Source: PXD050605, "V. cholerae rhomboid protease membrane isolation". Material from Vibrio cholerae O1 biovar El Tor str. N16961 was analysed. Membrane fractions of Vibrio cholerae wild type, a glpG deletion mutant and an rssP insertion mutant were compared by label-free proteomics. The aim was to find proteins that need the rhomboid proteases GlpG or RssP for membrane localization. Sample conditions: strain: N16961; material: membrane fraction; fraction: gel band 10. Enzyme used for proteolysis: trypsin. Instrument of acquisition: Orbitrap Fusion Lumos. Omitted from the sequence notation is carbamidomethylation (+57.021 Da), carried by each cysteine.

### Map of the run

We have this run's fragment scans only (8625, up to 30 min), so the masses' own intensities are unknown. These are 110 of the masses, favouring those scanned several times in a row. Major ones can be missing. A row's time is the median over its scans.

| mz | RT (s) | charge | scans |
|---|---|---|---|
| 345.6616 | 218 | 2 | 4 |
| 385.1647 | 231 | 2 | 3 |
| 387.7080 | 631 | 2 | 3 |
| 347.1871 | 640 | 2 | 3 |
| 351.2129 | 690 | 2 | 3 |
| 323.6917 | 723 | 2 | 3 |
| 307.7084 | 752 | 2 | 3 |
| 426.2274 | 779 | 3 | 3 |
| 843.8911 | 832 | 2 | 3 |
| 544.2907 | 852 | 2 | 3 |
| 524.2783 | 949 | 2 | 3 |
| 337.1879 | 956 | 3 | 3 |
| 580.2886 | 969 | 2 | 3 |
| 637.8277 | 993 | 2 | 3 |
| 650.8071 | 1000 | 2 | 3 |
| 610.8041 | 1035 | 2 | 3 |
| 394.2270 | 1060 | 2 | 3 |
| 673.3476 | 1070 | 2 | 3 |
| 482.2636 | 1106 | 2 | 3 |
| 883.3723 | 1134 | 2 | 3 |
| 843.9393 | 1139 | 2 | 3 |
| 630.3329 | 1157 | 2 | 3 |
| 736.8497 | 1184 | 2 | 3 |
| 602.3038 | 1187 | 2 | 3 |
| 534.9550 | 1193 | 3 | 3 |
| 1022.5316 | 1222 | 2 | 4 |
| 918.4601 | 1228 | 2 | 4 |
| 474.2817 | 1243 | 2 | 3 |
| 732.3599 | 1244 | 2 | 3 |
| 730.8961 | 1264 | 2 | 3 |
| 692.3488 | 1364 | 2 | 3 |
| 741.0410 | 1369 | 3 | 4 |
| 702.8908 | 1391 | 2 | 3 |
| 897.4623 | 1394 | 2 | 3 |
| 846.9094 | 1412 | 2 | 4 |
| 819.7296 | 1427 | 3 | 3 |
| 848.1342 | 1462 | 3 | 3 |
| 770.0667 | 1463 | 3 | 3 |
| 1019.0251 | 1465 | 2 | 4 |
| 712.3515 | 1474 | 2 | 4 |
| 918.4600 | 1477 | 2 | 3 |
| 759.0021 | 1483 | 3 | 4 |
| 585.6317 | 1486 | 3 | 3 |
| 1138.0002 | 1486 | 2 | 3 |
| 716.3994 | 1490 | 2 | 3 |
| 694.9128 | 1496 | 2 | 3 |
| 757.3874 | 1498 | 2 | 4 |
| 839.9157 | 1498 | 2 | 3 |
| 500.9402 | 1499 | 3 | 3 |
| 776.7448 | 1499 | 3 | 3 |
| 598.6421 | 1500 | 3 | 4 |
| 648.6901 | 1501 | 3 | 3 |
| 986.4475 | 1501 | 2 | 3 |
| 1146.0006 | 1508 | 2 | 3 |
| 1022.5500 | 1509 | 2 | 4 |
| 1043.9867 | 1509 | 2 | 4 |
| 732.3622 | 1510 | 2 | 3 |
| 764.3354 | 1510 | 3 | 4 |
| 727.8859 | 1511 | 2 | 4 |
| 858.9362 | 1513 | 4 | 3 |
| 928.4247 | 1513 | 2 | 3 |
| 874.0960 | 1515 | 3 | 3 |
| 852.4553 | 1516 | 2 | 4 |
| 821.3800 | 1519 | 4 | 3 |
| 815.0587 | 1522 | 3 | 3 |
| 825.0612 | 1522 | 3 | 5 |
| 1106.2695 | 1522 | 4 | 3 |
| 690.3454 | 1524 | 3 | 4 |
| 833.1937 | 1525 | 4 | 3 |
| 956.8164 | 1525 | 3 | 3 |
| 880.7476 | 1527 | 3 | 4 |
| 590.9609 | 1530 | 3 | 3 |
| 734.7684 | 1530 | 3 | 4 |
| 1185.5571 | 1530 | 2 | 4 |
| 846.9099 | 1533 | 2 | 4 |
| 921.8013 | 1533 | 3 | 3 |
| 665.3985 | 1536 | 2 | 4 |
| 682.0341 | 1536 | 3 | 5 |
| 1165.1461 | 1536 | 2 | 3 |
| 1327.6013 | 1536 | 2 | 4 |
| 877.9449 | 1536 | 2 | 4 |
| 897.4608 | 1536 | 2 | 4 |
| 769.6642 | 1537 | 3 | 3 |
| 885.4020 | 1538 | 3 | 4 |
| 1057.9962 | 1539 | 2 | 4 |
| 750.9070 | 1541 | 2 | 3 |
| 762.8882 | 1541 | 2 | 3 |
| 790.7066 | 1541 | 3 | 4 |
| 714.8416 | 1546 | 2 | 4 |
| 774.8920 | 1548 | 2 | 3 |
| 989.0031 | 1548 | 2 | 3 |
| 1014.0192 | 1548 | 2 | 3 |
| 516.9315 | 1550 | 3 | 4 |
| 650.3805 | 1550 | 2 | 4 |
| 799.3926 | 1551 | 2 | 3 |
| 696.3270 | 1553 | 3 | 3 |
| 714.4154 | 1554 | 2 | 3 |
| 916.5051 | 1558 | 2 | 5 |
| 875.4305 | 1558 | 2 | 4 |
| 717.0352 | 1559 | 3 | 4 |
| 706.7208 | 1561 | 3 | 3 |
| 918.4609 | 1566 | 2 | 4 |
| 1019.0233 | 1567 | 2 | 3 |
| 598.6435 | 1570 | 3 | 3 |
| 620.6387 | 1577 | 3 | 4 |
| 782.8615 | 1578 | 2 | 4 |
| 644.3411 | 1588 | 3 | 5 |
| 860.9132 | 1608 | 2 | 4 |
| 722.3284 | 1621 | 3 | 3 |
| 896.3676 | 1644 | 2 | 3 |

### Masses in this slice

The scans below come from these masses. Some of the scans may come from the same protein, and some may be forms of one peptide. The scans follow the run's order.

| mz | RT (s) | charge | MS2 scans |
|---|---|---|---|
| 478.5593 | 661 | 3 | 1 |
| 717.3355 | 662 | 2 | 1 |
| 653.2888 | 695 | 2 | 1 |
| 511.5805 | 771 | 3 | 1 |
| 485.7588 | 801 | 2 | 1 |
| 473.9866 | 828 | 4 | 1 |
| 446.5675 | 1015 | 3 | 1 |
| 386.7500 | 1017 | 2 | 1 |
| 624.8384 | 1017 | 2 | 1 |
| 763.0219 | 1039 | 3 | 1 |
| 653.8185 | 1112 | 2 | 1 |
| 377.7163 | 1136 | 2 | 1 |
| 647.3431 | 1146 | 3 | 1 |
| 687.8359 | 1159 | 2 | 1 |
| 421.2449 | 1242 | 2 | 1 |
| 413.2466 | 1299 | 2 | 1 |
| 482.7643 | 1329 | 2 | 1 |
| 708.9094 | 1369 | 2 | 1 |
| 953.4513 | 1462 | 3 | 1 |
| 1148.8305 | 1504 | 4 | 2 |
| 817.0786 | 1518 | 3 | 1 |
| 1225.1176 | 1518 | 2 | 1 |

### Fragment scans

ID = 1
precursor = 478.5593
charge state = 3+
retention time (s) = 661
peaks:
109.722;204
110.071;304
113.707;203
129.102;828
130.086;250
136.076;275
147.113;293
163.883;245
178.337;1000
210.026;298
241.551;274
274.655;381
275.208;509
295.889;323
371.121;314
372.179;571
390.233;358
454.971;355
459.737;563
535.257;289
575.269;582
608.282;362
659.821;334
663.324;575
Interpretation: VGQHDAYDSADKK, secure
Protein: Porin, putative (VC_0972, Q9KTD0)
Assignments: 129.102 is a2 | 575.269 is y10 2+ | 663.324 is y6 | 275.208 is y2 | 274.655 is y5 2+ | 608.282 is b6 | 390.233 is y3 | 110.071 is immonium H | 147.113 is y1 | 136.076 is immonium Y | 130.086 is y1-NH3

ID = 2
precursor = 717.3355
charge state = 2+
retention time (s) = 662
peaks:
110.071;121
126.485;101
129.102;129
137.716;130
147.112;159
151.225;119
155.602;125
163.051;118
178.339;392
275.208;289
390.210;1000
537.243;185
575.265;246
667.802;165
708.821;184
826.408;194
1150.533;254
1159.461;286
Same neutral mass as scan 1, at another charge and at about the same time. Recurring here: scan 1's y1, y2 and y10 2+.
Interpretation: VGQHDAYDSADKK, secure
Protein: Porin, putative (VC_0972, Q9KTD0)
Assignments: 275.208 is y2 | 1159.461 is b11 | 575.265 is y10 2+ | 826.408 is y7 | 537.243 is b5 | 708.821 is p-NH3 2+ | 667.802 is y12 2+ | 147.112 is y1 | 129.102 is a2 | 110.071 is immonium H

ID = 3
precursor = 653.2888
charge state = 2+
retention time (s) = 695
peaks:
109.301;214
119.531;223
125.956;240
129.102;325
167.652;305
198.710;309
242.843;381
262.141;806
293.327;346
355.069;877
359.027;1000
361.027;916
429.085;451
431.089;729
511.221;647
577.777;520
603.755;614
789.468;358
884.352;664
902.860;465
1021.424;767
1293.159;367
Interpretation: VGQHDAYDSADK, probable
Protein: Porin, putative (VC_0972, Q9KTD0)
Assignments: 262.141 is y2 | 1021.424 is y9 | 884.352 is y8 | 511.221 is y9 2+ | 603.755 is y11 2+ | 129.102 is a2

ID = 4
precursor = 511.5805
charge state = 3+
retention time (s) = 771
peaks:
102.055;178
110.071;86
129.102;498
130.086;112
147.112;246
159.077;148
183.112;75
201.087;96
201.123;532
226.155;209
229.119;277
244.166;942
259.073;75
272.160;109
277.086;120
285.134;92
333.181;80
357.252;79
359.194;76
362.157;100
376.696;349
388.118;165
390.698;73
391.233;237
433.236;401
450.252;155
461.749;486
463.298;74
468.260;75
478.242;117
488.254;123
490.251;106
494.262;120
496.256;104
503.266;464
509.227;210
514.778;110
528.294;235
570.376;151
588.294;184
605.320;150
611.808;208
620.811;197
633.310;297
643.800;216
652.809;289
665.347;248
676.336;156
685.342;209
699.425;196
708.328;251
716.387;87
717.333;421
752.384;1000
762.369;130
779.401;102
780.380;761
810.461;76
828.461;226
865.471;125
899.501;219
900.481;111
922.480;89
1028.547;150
Interpretation: VEEM[+15.9949]EAEEGRPLK, secure
Protein: Recombination-associated protein RdgC (rdgC, Q9KU12)
Assignments: 201.123 is a2 | 129.102 is y1-H2O | 717.333 is y12 2+ | 652.809 is y11 2+ | 229.119 is b2 | 708.328 is y12-H2O 2+ | 147.112 is y1 | 828.461 is y7 | 899.501 is y8 | 643.800 is y11-H2O 2+ | 685.342 is y12-CH4SO 2+ | 620.811 is y11-CH4SO 2+ | 699.425 is y6 | 588.294 is y10 2+ | 102.055 is immonium E | 450.252 is y8 2+ | 570.376 is y5 | 1028.547 is y9 | 130.086 is y1-NH3 | 514.778 is y9 2+ | 490.251 is p-CH4SO 3+ | 357.252 is y3 | 810.461 is y7-H2O
Apparently also in the isolation window: TGISHHFPK (2+, m/z 512.27): 159.077 is b2 | 244.166 is y2 | 272.160 is b3 | 359.194 is b4 | 496.256 is b5 | 528.294 is y4 | 633.310 is b6 | 752.384 is y6 | 780.380 is b7 | 865.471 is y7

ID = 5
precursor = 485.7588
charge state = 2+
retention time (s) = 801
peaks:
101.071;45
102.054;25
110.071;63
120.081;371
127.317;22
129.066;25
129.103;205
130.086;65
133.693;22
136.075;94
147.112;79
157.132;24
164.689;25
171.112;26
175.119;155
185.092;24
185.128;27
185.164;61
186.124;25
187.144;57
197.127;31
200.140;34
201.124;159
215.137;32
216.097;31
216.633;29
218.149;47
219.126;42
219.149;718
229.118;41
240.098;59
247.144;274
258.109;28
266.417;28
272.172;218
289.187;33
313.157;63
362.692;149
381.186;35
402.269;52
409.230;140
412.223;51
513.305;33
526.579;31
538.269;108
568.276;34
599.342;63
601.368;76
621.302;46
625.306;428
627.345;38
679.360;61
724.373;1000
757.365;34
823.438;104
Interpretation: FVVSEHPR, secure
Protein: Regulatory protein LuxO (luxO, O87455)
Assignments: 724.373 is y6 | 219.149 is a2 | 625.306 is y5 | 120.081 is immonium F | 247.144 is b2 | 272.172 is y2 | 175.119 is y1 | 362.692 is y6 2+ | 409.230 is y3 | 538.269 is y4 | 823.438 is y7 | 110.071 is immonium H | 313.157 is y5 2+ | 412.223 is y7 2+ | 102.054 is immonium E
Apparently also in the isolation window: VLREENDAQLAAK (3+, m/z 486.26): 147.112 is y1 | 218.149 is y2 | 289.187 is y3 | 402.269 is y4 | 601.368 is y6 | 627.345 is b5

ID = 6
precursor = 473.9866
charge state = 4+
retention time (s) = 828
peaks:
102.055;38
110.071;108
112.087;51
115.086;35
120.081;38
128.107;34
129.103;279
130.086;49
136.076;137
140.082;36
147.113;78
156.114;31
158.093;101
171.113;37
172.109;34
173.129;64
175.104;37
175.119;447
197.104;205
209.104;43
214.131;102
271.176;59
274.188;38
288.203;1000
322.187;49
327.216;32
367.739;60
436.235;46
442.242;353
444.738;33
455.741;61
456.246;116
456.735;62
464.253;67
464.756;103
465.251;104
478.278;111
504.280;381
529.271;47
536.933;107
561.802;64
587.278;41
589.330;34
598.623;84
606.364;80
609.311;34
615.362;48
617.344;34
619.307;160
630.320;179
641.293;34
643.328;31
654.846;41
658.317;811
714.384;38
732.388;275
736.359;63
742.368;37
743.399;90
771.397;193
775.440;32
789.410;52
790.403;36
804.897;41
Relative to scan 1, the neutral mass is about 459.26 Da heavier. Moved by the same mass, divided by the ion's charge: scan 1's y1 to 606.364 (y5 here), y5 2+ to 504.280 (y9 2+ here), y10 2+ to 804.897 (y14 2+ here).
Interpretation: VGQHDAYDSADKKGFVR, secure
Protein: Porin, putative (VC_0972, Q9KTD0)
Assignments: 175.119 is y1 | 504.280 is y9 2+ | 129.103 is a2 | 136.076 is immonium Y | 478.278 is y4 | 110.071 is immonium H | 536.933 is y14 3+ | 158.093 is y1-NH3 | 598.623 is y16 3+ | 606.364 is y5 | 561.802 is y10 2+ | 736.359 is y13 2+ | 367.739 is y6 2+ | 112.087 is immonium R-NH3 | 804.897 is y14 2+ | 274.188 is y2 | 120.081 is immonium F | 643.328 is y11 2+
Apparently also in the isolation window: GRLDSELR (2+, m/z 473.26): 214.131 is b2 | 288.203 is y2 | 327.216 is b3 | 442.242 is b4 | 529.271 is b5 | 619.307 is y5 | 658.317 is b6 | 732.388 is y6 | 771.397 is b7

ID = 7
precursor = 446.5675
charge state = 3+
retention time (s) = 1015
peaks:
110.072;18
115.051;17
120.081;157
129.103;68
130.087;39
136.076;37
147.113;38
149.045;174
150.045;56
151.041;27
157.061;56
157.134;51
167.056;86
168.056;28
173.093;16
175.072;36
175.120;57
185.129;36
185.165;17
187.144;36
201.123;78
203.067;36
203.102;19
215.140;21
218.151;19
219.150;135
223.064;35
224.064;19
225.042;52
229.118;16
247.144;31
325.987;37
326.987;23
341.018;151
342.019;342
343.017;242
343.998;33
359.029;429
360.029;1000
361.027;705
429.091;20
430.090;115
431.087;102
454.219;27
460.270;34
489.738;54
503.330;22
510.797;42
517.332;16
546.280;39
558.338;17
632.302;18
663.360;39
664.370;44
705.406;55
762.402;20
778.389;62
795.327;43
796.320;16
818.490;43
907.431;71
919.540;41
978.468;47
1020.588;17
Interpretation: FVLAEDCSIKR, probable
Protein: Recombination-associated protein RdgC (rdgC, Q9KU12)
Assignments: 120.081 is immonium F | 219.150 is a2 | 907.431 is y7 | 778.389 is y6 | 175.120 is y1 | 489.738 is y8 2+ | 978.468 is y8 | 663.360 is y5 | 546.280 is y9 2+ | 247.144 is b2 | 454.219 is y7 2+ | 503.330 is y4
Apparently also in the isolation window: SDLTTIARPYAK (3+, m/z 445.91): 147.113 is y1 | 203.067 is b2 | 218.151 is y2 | 705.406 is y6 | 818.490 is y7 | 919.540 is y8 | 1020.588 is y9

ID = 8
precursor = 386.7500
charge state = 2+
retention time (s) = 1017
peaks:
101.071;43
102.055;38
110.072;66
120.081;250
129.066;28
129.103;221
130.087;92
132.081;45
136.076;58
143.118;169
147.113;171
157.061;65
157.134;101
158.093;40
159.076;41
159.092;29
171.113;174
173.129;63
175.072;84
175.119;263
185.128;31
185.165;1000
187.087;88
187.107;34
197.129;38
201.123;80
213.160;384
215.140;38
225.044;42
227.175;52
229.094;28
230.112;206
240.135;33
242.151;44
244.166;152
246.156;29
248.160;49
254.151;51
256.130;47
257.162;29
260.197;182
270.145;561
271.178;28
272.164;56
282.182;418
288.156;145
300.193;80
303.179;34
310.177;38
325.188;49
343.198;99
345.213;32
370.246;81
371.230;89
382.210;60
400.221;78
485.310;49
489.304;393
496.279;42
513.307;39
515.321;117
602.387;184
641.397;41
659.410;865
Interpretation: LGITQLK, probable
Protein: Regulatory protein LuxO (luxO, O87455)
Assignments: 659.410 is y6 | 489.304 is y4 | 129.103 is y1-H2O | 602.387 is y5 | 260.197 is y2 | 171.113 is b2 | 147.113 is y1 | 143.118 is a2 | 343.198 is int(ITQ) | 130.087 is y1-NH3 | 371.230 is y3-NH3 | 370.246 is y3-H2O | 400.221 is int(GITQ) | 325.188 is int(ITQ-H2O) | 485.310 is a5 | 101.071 is immonium Q | 496.279 is b5-NH3 | 641.397 is y6-H2O | 513.307 is b5

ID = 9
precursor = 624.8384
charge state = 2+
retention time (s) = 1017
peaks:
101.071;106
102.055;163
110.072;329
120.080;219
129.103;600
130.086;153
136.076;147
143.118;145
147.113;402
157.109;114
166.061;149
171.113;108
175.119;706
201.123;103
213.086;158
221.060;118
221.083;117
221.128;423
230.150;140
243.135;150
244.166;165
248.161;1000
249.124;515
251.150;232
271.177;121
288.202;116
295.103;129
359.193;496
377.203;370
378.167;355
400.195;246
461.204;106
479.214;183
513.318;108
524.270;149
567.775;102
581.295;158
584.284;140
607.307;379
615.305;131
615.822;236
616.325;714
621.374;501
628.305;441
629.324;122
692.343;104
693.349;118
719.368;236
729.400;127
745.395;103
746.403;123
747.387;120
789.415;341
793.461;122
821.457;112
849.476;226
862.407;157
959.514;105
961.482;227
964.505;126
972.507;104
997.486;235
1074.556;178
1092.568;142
Interpretation: RQDIDYAVIR, secure
Protein: histidine kinase (VC_1156, Q9KSV0)
Assignments: 616.325 is p-NH3 2+ | 175.119 is y1 | 621.374 is y5 | 628.305 is b5 | 400.195 is b3 | 615.822 is p-H2O 2+ | 719.368 is y6-NH3 | 961.482 is b8 | 849.476 is y7 | 1074.556 is b9 | 862.407 is b7 | 136.076 is immonium Y | 1092.568 is y9 | 964.505 is y8 | 271.177 is y2-NH3 | 288.202 is y2 | 157.109 is y1-H2O | 101.071 is immonium Q

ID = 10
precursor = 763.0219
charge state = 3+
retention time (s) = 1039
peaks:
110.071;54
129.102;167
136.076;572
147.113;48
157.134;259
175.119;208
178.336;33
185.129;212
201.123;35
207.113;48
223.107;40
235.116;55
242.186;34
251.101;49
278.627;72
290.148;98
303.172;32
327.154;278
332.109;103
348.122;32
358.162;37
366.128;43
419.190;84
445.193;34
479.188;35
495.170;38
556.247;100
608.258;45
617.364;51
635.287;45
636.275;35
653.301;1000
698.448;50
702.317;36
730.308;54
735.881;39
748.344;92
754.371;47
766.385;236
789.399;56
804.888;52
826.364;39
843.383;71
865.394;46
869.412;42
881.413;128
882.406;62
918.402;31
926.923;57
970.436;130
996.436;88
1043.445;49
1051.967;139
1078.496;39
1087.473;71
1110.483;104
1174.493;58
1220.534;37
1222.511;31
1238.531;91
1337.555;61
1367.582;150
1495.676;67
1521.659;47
Interpretation: LAYSDELKEQNDDIPHEDR, secure
Protein: Recombination-associated protein RdgC (rdgC, Q9KU12)
Assignments: 653.301 is y5 | 136.076 is immonium Y | 327.154 is y5 2+ | 157.134 is a2 | 766.385 is y6 | 185.129 is b2 | 175.119 is y1 | 1367.582 is y11 | 1051.967 is y17 2+ | 970.436 is y16 2+ | 881.413 is y7 | 1110.483 is y9 | 332.109 is int(SDE) | 556.247 is y4 | 290.148 is y2 | 748.344 is y12 2+ | 1238.531 is y10 | 996.436 is y8 | 419.190 is y3 | 278.627 is y4 2+ | 1495.676 is y12 | 926.923 is y15 2+ | 110.071 is immonium H | 804.888 is y13 2+ | 1043.445 is y17-NH3 2+ | 251.101 is int(YS) | 1521.659 is b13 | 635.287 is y5-H2O | 366.128 is int(YSD) | 869.412 is y14 2+ | 223.107 is int(YS-CO) | 495.170 is int(YSDE) | 1220.534 is y10-H2O | 358.162 is int(DEL) | 479.188 is int(PHED) | 636.275 is y5-NH3 | 445.193 is int(SDEL) | 242.186 is int(LK) | 348.122 is int(YSD-H2O) | 918.402 is y15-NH3 2+

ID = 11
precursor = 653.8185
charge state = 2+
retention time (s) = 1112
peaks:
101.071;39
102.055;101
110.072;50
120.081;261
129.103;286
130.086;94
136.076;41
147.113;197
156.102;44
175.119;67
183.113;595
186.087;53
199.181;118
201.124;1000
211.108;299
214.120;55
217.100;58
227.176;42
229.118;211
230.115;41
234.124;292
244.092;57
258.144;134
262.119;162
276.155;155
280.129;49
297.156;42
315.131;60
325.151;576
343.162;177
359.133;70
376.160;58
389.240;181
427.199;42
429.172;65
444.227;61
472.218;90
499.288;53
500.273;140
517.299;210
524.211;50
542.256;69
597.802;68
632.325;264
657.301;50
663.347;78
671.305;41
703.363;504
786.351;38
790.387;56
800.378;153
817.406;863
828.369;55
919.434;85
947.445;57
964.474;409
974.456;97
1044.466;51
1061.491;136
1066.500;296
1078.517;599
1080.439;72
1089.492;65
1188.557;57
Interpretation: EVNFNADQLEK, secure
Protein: Recombination-associated protein RdgC (rdgC, Q9KU12)
Assignments: 201.124 is a2 | 817.406 is y7 | 1078.517 is y9 | 325.151 is b3-H2O | 703.363 is y6 | 964.474 is y8 | 211.108 is b2-H2O | 234.124 is int(NF-CO) | 129.103 is y1-H2O | 632.325 is y5 | 120.081 is immonium F | 229.118 is b2 | 517.299 is y4 | 147.113 is y1 | 389.240 is y3 | 343.162 is b3 | 262.119 is int(NF) | 276.155 is y2 | 800.378 is y7-NH3 | 500.273 is y4-NH3 | 1061.491 is y9-NH3 | 258.144 is y2-H2O | 102.055 is a1 | 130.086 is y1-NH3 | 472.218 is b4-H2O | 429.172 is int(NADQ) | 315.131 is int(ADQ) | 376.160 is int(NFN) | 947.445 is y8-NH3 | 244.092 is int(DQ) | 214.120 is int(VN) | 499.288 is y4-H2O | 186.087 is int(NA) | 657.301 is b6-H2O | 101.071 is immonium Q

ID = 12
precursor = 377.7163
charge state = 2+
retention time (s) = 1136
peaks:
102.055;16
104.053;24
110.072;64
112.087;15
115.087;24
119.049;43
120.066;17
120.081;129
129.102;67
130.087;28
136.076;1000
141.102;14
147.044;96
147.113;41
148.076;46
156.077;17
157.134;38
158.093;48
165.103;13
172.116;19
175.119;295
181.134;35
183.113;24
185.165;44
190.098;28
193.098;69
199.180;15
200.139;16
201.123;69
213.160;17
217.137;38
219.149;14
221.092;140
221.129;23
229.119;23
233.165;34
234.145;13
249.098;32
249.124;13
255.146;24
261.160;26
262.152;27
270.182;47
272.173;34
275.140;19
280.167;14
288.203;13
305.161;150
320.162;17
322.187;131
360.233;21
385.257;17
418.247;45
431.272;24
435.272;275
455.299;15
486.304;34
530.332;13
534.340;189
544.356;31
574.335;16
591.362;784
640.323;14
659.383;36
Interpretation: no peptide assigned

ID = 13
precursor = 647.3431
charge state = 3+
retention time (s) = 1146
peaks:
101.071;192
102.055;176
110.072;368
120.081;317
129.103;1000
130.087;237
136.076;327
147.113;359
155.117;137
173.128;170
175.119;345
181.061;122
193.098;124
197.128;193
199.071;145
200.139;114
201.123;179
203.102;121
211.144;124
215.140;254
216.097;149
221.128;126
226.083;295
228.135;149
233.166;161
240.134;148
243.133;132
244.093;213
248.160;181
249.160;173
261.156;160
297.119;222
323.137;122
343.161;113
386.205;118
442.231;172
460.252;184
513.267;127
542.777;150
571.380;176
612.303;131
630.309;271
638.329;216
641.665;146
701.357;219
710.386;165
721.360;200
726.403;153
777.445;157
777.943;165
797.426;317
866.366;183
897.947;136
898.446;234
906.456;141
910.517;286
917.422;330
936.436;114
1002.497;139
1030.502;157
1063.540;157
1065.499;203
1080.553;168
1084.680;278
Interpretation: KQELSSDEILSHIQANK, secure
Protein: Recombination-associated protein RdgC (rdgC, Q9KU12)
Assignments: 129.103 is y1-H2O | 110.072 is immonium H | 147.113 is y1 | 917.422 is b8 | 120.081 is b2-H2O 2+ | 797.426 is y7 | 910.517 is y8 | 130.087 is y1-NH3 | 898.446 is y16-NH3 2+ M+1 | 721.360 is y13 2+ | 101.071 is immonium Q | 460.252 is y4 | 102.055 is immonium E | 710.386 is y6 | 261.156 is y2 | 1030.502 is b9 | 240.134 is b2-NH3 | 641.665 is p-NH3 3+ | 906.456 is y16 2+ | 897.947 is y16-NH3 2+ | 386.205 is b3

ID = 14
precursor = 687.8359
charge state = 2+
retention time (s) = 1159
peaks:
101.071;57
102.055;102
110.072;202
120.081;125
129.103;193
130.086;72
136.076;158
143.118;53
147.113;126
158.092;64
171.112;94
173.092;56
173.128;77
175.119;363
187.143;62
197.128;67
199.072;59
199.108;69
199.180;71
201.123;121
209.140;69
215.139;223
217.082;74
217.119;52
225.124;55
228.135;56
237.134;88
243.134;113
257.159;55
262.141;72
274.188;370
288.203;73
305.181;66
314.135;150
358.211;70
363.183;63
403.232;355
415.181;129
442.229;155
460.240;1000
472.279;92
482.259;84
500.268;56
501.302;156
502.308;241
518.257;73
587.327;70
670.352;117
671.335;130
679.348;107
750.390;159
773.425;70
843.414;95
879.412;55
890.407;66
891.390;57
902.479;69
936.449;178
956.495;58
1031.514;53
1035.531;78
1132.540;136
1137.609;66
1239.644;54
Interpretation: LEELNQEAWSR, outside chance
Protein: Regulatory protein LuxO (luxO, O87455), if the peptide is right
Assignments: 175.119 is y1 | 215.139 is a2 | 1132.540 is y9 | 243.134 is b2 | 102.055 is immonium E | 890.407 is y7 | 158.092 is y1-NH3 | 101.071 is immonium Q | 225.124 is b2-H2O

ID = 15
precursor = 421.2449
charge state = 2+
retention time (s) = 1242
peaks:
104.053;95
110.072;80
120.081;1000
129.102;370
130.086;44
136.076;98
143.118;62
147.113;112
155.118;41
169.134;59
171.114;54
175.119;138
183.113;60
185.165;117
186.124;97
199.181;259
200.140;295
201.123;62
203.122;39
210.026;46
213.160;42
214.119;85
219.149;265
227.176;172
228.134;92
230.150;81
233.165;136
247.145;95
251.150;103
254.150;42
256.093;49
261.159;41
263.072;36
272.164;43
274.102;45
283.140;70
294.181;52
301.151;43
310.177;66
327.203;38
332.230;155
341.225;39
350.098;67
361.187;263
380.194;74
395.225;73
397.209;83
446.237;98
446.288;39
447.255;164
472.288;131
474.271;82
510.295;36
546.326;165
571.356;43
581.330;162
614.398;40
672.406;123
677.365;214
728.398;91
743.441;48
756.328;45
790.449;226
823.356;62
Interpretation: LFALSYK, secure
Protein: MutT/nudix family protein (VC_1302, Q9KSF4)
Assignments: 120.081 is immonium F | 129.102 is y1-H2O | 677.365 is b6-H2O | 581.330 is y5 | 233.165 is a2 | 147.113 is y1 | 136.076 is immonium Y | 728.398 is y6 | 397.209 is y3 | 310.177 is y2 | 130.086 is y1-NH3 | 261.159 is b2 | 510.295 is y4
Apparently also in the isolation window: FVNILMVDGKK (3+, m/z 421.91): 247.145 is b2 | 332.230 is y3 | 361.187 is b3 | 447.255 is y4 | 474.271 is b4 | 546.326 is y5 | 790.449 is y7

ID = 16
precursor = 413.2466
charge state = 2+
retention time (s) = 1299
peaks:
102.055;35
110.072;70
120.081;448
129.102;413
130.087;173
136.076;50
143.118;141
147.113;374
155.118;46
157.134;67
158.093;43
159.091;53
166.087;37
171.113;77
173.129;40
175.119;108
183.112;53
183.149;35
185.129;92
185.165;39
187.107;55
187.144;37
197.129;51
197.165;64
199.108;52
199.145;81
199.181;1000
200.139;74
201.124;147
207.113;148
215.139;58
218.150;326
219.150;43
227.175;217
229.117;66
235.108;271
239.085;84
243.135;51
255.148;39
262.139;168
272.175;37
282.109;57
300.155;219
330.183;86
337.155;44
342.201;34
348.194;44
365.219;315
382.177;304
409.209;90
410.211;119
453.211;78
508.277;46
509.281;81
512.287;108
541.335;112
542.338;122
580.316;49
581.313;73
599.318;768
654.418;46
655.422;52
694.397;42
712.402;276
Interpretation: IISFFAK, secure
Protein: UPF0246 protein VC_2355 (VC_2355, Q9KPL2)
Assignments: 199.181 is a2 | 599.318 is y5 | 120.081 is immonium F | 129.102 is y1-H2O | 147.113 is y1 | 218.150 is y2 | 365.219 is y3 | 382.177 is int(SFF) | 712.402 is y6 | 235.108 is int(SF) | 227.175 is b2 | 130.087 is y1-NH3 | 207.113 is int(SF-CO) | 201.124 is y2-NH3 | 512.287 is y4 | 453.211 is int(SFFA) | 200.139 is y2-H2O | 581.313 is y5-H2O | 348.194 is y3-NH3 | 694.397 is y6-H2O

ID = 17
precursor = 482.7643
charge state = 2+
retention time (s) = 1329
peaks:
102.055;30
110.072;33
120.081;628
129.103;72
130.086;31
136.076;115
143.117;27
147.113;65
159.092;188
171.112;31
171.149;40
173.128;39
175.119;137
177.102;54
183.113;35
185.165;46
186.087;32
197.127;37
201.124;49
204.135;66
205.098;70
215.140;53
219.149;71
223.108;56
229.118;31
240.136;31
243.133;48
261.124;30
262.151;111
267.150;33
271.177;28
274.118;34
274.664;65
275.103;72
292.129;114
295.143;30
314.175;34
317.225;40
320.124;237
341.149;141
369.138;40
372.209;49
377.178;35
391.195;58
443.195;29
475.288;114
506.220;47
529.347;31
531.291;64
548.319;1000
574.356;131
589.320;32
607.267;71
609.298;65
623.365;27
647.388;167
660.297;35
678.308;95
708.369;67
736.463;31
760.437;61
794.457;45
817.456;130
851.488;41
Interpretation: FGWVSALGK, secure
Protein: Recombination-associated protein RdgC (rdgC, Q9KU12)
Assignments: 120.081 is immonium F | 159.092 is immonium W | 574.356 is y6 | 817.456 is y8 | 475.288 is y5 | 129.103 is y1-H2O | 205.098 is b2 | 204.135 is y2 | 147.113 is y1 | 760.437 is y7 | 177.102 is a2 | 372.209 is y7-NH3 2+ | 130.086 is y1-NH3

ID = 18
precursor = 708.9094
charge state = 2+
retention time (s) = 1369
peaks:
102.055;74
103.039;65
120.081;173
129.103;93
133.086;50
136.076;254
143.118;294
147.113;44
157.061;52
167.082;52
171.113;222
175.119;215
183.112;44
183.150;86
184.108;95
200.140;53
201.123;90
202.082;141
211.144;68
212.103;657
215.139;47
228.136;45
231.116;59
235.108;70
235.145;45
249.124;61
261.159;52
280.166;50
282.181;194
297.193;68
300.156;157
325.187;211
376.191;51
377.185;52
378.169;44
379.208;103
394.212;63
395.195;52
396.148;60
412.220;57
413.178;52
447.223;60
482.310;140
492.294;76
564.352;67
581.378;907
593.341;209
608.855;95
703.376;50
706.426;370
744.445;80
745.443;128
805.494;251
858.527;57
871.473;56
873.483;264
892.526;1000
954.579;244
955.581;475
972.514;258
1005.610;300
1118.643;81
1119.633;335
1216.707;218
Interpretation: LSVYPIYVPPLR, probable
Protein: Regulatory protein LuxO (luxO, O87455)
Assignments: 581.378 is y5 | 136.076 is immonium Y | 954.579 is y8 | 1216.707 is y10 | 175.119 is y1 | 282.181 is b3-H2O | 482.310 is y4 | 608.855 is y10 2+ | 201.123 is b2 | 744.445 is y6 | 564.352 is y5-NH3 | 447.223 is int(SVYP) | 183.112 is b2-H2O

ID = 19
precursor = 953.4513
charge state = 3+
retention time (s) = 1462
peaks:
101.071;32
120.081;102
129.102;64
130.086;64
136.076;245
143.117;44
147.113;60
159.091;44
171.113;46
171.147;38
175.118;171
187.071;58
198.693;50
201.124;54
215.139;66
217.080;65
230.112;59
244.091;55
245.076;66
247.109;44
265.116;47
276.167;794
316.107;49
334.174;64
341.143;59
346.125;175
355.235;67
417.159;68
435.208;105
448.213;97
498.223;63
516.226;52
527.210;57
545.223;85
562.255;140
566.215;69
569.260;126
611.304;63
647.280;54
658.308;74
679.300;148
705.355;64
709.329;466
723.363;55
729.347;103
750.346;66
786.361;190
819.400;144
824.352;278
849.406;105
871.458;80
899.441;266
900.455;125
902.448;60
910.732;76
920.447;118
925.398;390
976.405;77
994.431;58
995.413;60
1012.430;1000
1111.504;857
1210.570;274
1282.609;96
Interpretation: AASEGELAGILGYTEDAVVSTDFNGDTR, secure
Protein: Glyceraldehyde-3-phosphate dehydrogenase (VC_2000, Q9KQJ8)
Assignments: 1012.430 is y9 | 1111.504 is y10 | 276.167 is y2 | 709.329 is y6 | 925.398 is y8 | 824.352 is y7 | 1210.570 is y11 | 899.441 is b10 | 136.076 is immonium Y | 786.361 is b9 | 346.125 is int(TED) | 175.118 is y1 | 562.255 is y5 | 729.347 is b8 | 120.081 is immonium F | 448.213 is y4 | 545.223 is b6 | 658.308 is b7 | 417.159 is int(TEDA) | 355.235 is int(LAGI) | 245.076 is int(ED) | 217.080 is int(SE) | 334.174 is int(LGY) | 995.413 is y9-NH3 | 230.112 is b3 | 341.143 is b4-H2O | 994.431 is y9-H2O | 187.071 is int(EG) | 527.210 is b6-H2O | 265.116 is int(YT) | 171.113 is int(GI) | 143.117 is int(GI-CO) | 247.109 is int(YT-H2O)

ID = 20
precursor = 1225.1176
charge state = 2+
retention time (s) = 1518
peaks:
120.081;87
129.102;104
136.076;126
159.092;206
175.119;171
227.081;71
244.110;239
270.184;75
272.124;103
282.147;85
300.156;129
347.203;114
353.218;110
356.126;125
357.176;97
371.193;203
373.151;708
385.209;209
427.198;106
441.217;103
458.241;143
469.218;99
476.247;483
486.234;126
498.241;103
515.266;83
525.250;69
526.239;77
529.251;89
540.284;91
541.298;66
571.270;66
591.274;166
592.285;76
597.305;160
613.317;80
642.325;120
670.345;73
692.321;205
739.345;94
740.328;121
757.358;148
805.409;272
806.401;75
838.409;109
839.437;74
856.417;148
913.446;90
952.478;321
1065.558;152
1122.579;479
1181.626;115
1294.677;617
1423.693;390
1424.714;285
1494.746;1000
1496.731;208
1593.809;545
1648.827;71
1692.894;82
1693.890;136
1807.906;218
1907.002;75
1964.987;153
Interpretation: WGEIGVDVVAEATGLFLTDETAR, secure
Protein: Glyceraldehyde-3-phosphate dehydrogenase (VC_2000, Q9KQJ8)
Assignments: 1494.746 is y14 | 373.151 is b3 | 1294.677 is y12 | 1593.809 is y15 | 476.247 is y4 | 1122.579 is y10 | 1423.693 is y13 | 952.478 is y8 | 805.409 is y7 | 244.110 is b2 | 1807.906 is y17 | 385.209 is int(IGVD) | 159.092 is immonium W | 692.321 is y6 | 371.193 is int(GVDV) | 175.119 is y1 | 591.274 is y5 | 1065.558 is y9 | 757.358 is b7 | 856.417 is b8 | 458.241 is y4-H2O | 1693.890 is y16 M+1 | 300.156 is int(GEI) | 486.234 is b4 | 642.325 is b6 | 347.203 is y3 | 838.409 is b8-H2O | 272.124 is int(GVD) | 357.176 is int(GEIG) | 739.345 is b7-H2O | 120.081 is immonium F | 282.147 is int(GEI-H2O) | 1692.894 is y16 | 1907.002 is y18 | 270.184 is int(IGV) | 525.250 is b5-H2O

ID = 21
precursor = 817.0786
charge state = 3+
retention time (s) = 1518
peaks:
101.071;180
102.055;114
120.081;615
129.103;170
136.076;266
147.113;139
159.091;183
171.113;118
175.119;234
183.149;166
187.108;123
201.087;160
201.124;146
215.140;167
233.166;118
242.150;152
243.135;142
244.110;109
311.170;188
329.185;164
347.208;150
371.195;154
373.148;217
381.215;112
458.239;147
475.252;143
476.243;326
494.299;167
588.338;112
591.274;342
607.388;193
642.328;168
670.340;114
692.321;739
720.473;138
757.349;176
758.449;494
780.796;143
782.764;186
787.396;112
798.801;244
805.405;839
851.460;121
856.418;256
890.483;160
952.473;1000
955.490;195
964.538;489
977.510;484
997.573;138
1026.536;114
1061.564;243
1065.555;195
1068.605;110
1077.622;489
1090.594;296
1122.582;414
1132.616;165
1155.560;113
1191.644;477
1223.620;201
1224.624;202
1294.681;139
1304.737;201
The same neutral mass as scan 20, in a different charge state and at about the same time. Shared peaks include scan 20's y4, y5, y6, y7, y8, y9, y10 and y12.
Interpretation: WGEIGVDVVAEATGLFLTDETAR, secure
Protein: Glyceraldehyde-3-phosphate dehydrogenase (VC_2000, Q9KQJ8)
Assignments: 952.473 is y8 | 805.405 is y7 | 692.321 is y6 | 120.081 is immonium F | 1122.582 is y10 | 591.274 is y5 | 476.243 is y4 | 856.418 is b8 | 175.119 is y1 | 373.148 is b3 | 1224.624 is y11 M+1 | 1223.620 is y11 | 1065.555 is y9 | 955.490 is b9 | 159.091 is immonium W | 757.349 is b7 | 642.328 is b6 | 215.140 is int(LT) | 201.087 is int(AE) | 371.195 is int(GVDV) | 347.208 is y3 | 458.239 is y4-H2O | 243.135 is int(EI) | 1294.681 is y12 | 171.113 is int(IG) | 1026.536 is b10 | 102.055 is immonium E | 1155.560 is b11 | 787.396 is y7-H2O | 244.110 is b2
Apparently also in the isolation window: VTQLTLSSMLAEAIR (2+, m/z 816.95): 201.124 is b2 | 890.483 is y8 | 977.510 is y9 | 1090.594 is y10 | 1191.644 is y11

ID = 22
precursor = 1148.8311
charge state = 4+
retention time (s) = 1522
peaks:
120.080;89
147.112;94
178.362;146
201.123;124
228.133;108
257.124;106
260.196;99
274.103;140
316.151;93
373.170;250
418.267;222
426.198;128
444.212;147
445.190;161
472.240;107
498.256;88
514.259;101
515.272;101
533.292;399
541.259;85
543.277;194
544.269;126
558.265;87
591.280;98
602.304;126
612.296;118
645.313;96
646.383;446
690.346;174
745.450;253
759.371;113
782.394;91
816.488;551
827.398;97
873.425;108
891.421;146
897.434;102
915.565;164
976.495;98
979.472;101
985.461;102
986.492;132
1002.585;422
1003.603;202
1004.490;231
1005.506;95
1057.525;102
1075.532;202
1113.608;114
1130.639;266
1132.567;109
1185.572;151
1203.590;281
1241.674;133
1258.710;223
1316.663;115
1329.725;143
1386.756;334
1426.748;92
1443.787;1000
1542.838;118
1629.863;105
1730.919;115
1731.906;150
Interpretation: unknown

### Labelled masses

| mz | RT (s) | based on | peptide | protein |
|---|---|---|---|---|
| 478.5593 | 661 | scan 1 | VGQHDAYDSADKK | Porin, putative (Q9KTD0) |
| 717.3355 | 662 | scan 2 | VGQHDAYDSADKK | Porin, putative (Q9KTD0) |
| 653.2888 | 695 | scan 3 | VGQHDAYDSADK | Porin, putative (Q9KTD0) |
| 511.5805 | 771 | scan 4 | VEEM[+15.9949]EAEEGRPLK | rdgC |
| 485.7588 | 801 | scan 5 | FVVSEHPR | luxO |
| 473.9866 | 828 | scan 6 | VGQHDAYDSADKKGFVR | Porin, putative (Q9KTD0) |
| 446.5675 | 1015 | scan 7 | FVLAEDCSIKR | rdgC |
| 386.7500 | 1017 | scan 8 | LGITQLK | luxO |
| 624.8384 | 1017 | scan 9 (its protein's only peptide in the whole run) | RQDIDYAVIR | histidine kinase (Q9KSV0) (rests on one peptide) |
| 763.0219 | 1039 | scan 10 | LAYSDELKEQNDDIPHEDR | rdgC |
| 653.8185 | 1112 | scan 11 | EVNFNADQLEK | rdgC |
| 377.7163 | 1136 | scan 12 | unlabelled | - |
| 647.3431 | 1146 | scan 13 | KQELSSDEILSHIQANK | rdgC |
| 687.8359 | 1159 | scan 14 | LEELNQEAWSR (only a guess) | luxO, if the peptide is right |
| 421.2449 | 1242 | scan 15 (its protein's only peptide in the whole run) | LFALSYK | MutT/nudix family protein (Q9KSF4) (rests on one peptide) |
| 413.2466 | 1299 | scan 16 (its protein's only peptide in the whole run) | IISFFAK | VC_2355 (rests on one peptide) |
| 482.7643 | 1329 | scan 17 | FGWVSALGK | rdgC |
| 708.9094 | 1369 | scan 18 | LSVYPIYVPPLR | luxO |
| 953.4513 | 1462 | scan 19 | AASEGELAGILGYTEDAVVSTDFNGDTR | Glyceraldehyde-3-phosphate dehydrogenase (Q9KQJ8) |
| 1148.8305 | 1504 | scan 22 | unlabelled | - |
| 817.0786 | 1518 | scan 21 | WGEIGVDVVAEATGLFLTDETAR | Glyceraldehyde-3-phosphate dehydrogenase (Q9KQJ8) |
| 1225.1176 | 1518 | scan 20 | WGEIGVDVVAEATGLFLTDETAR | Glyceraldehyde-3-phosphate dehydrogenase (Q9KQJ8) |

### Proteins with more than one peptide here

- Scans 1, 2, 3 and 6: 3 peptides of Porin, putative (VC_0972, Q9KTD0). These scans cover residues 326-342 of its 349 residues.
- Scans 4, 7, 10, 11, 13 and 17: 6 peptides of Recombination-associated protein RdgC (rdgC, Q9KU12). These scans cover residues 14-24, 42-50, 87-99, 210-226 and 241-270 of its 304 residues.
- Scans 5, 8 and 18: 3 peptides of Regulatory protein LuxO (luxO, O87455). These scans cover residues 69-76, 355-366 and 387-393 of its 530 residues. Scan 14 may belong here too.
- Scans 19, 20 and 21: 2 peptides of Glyceraldehyde-3-phosphate dehydrogenase (VC_2000, Q9KQJ8). These scans cover residues 85-107 and 262-289 of its 331 residues.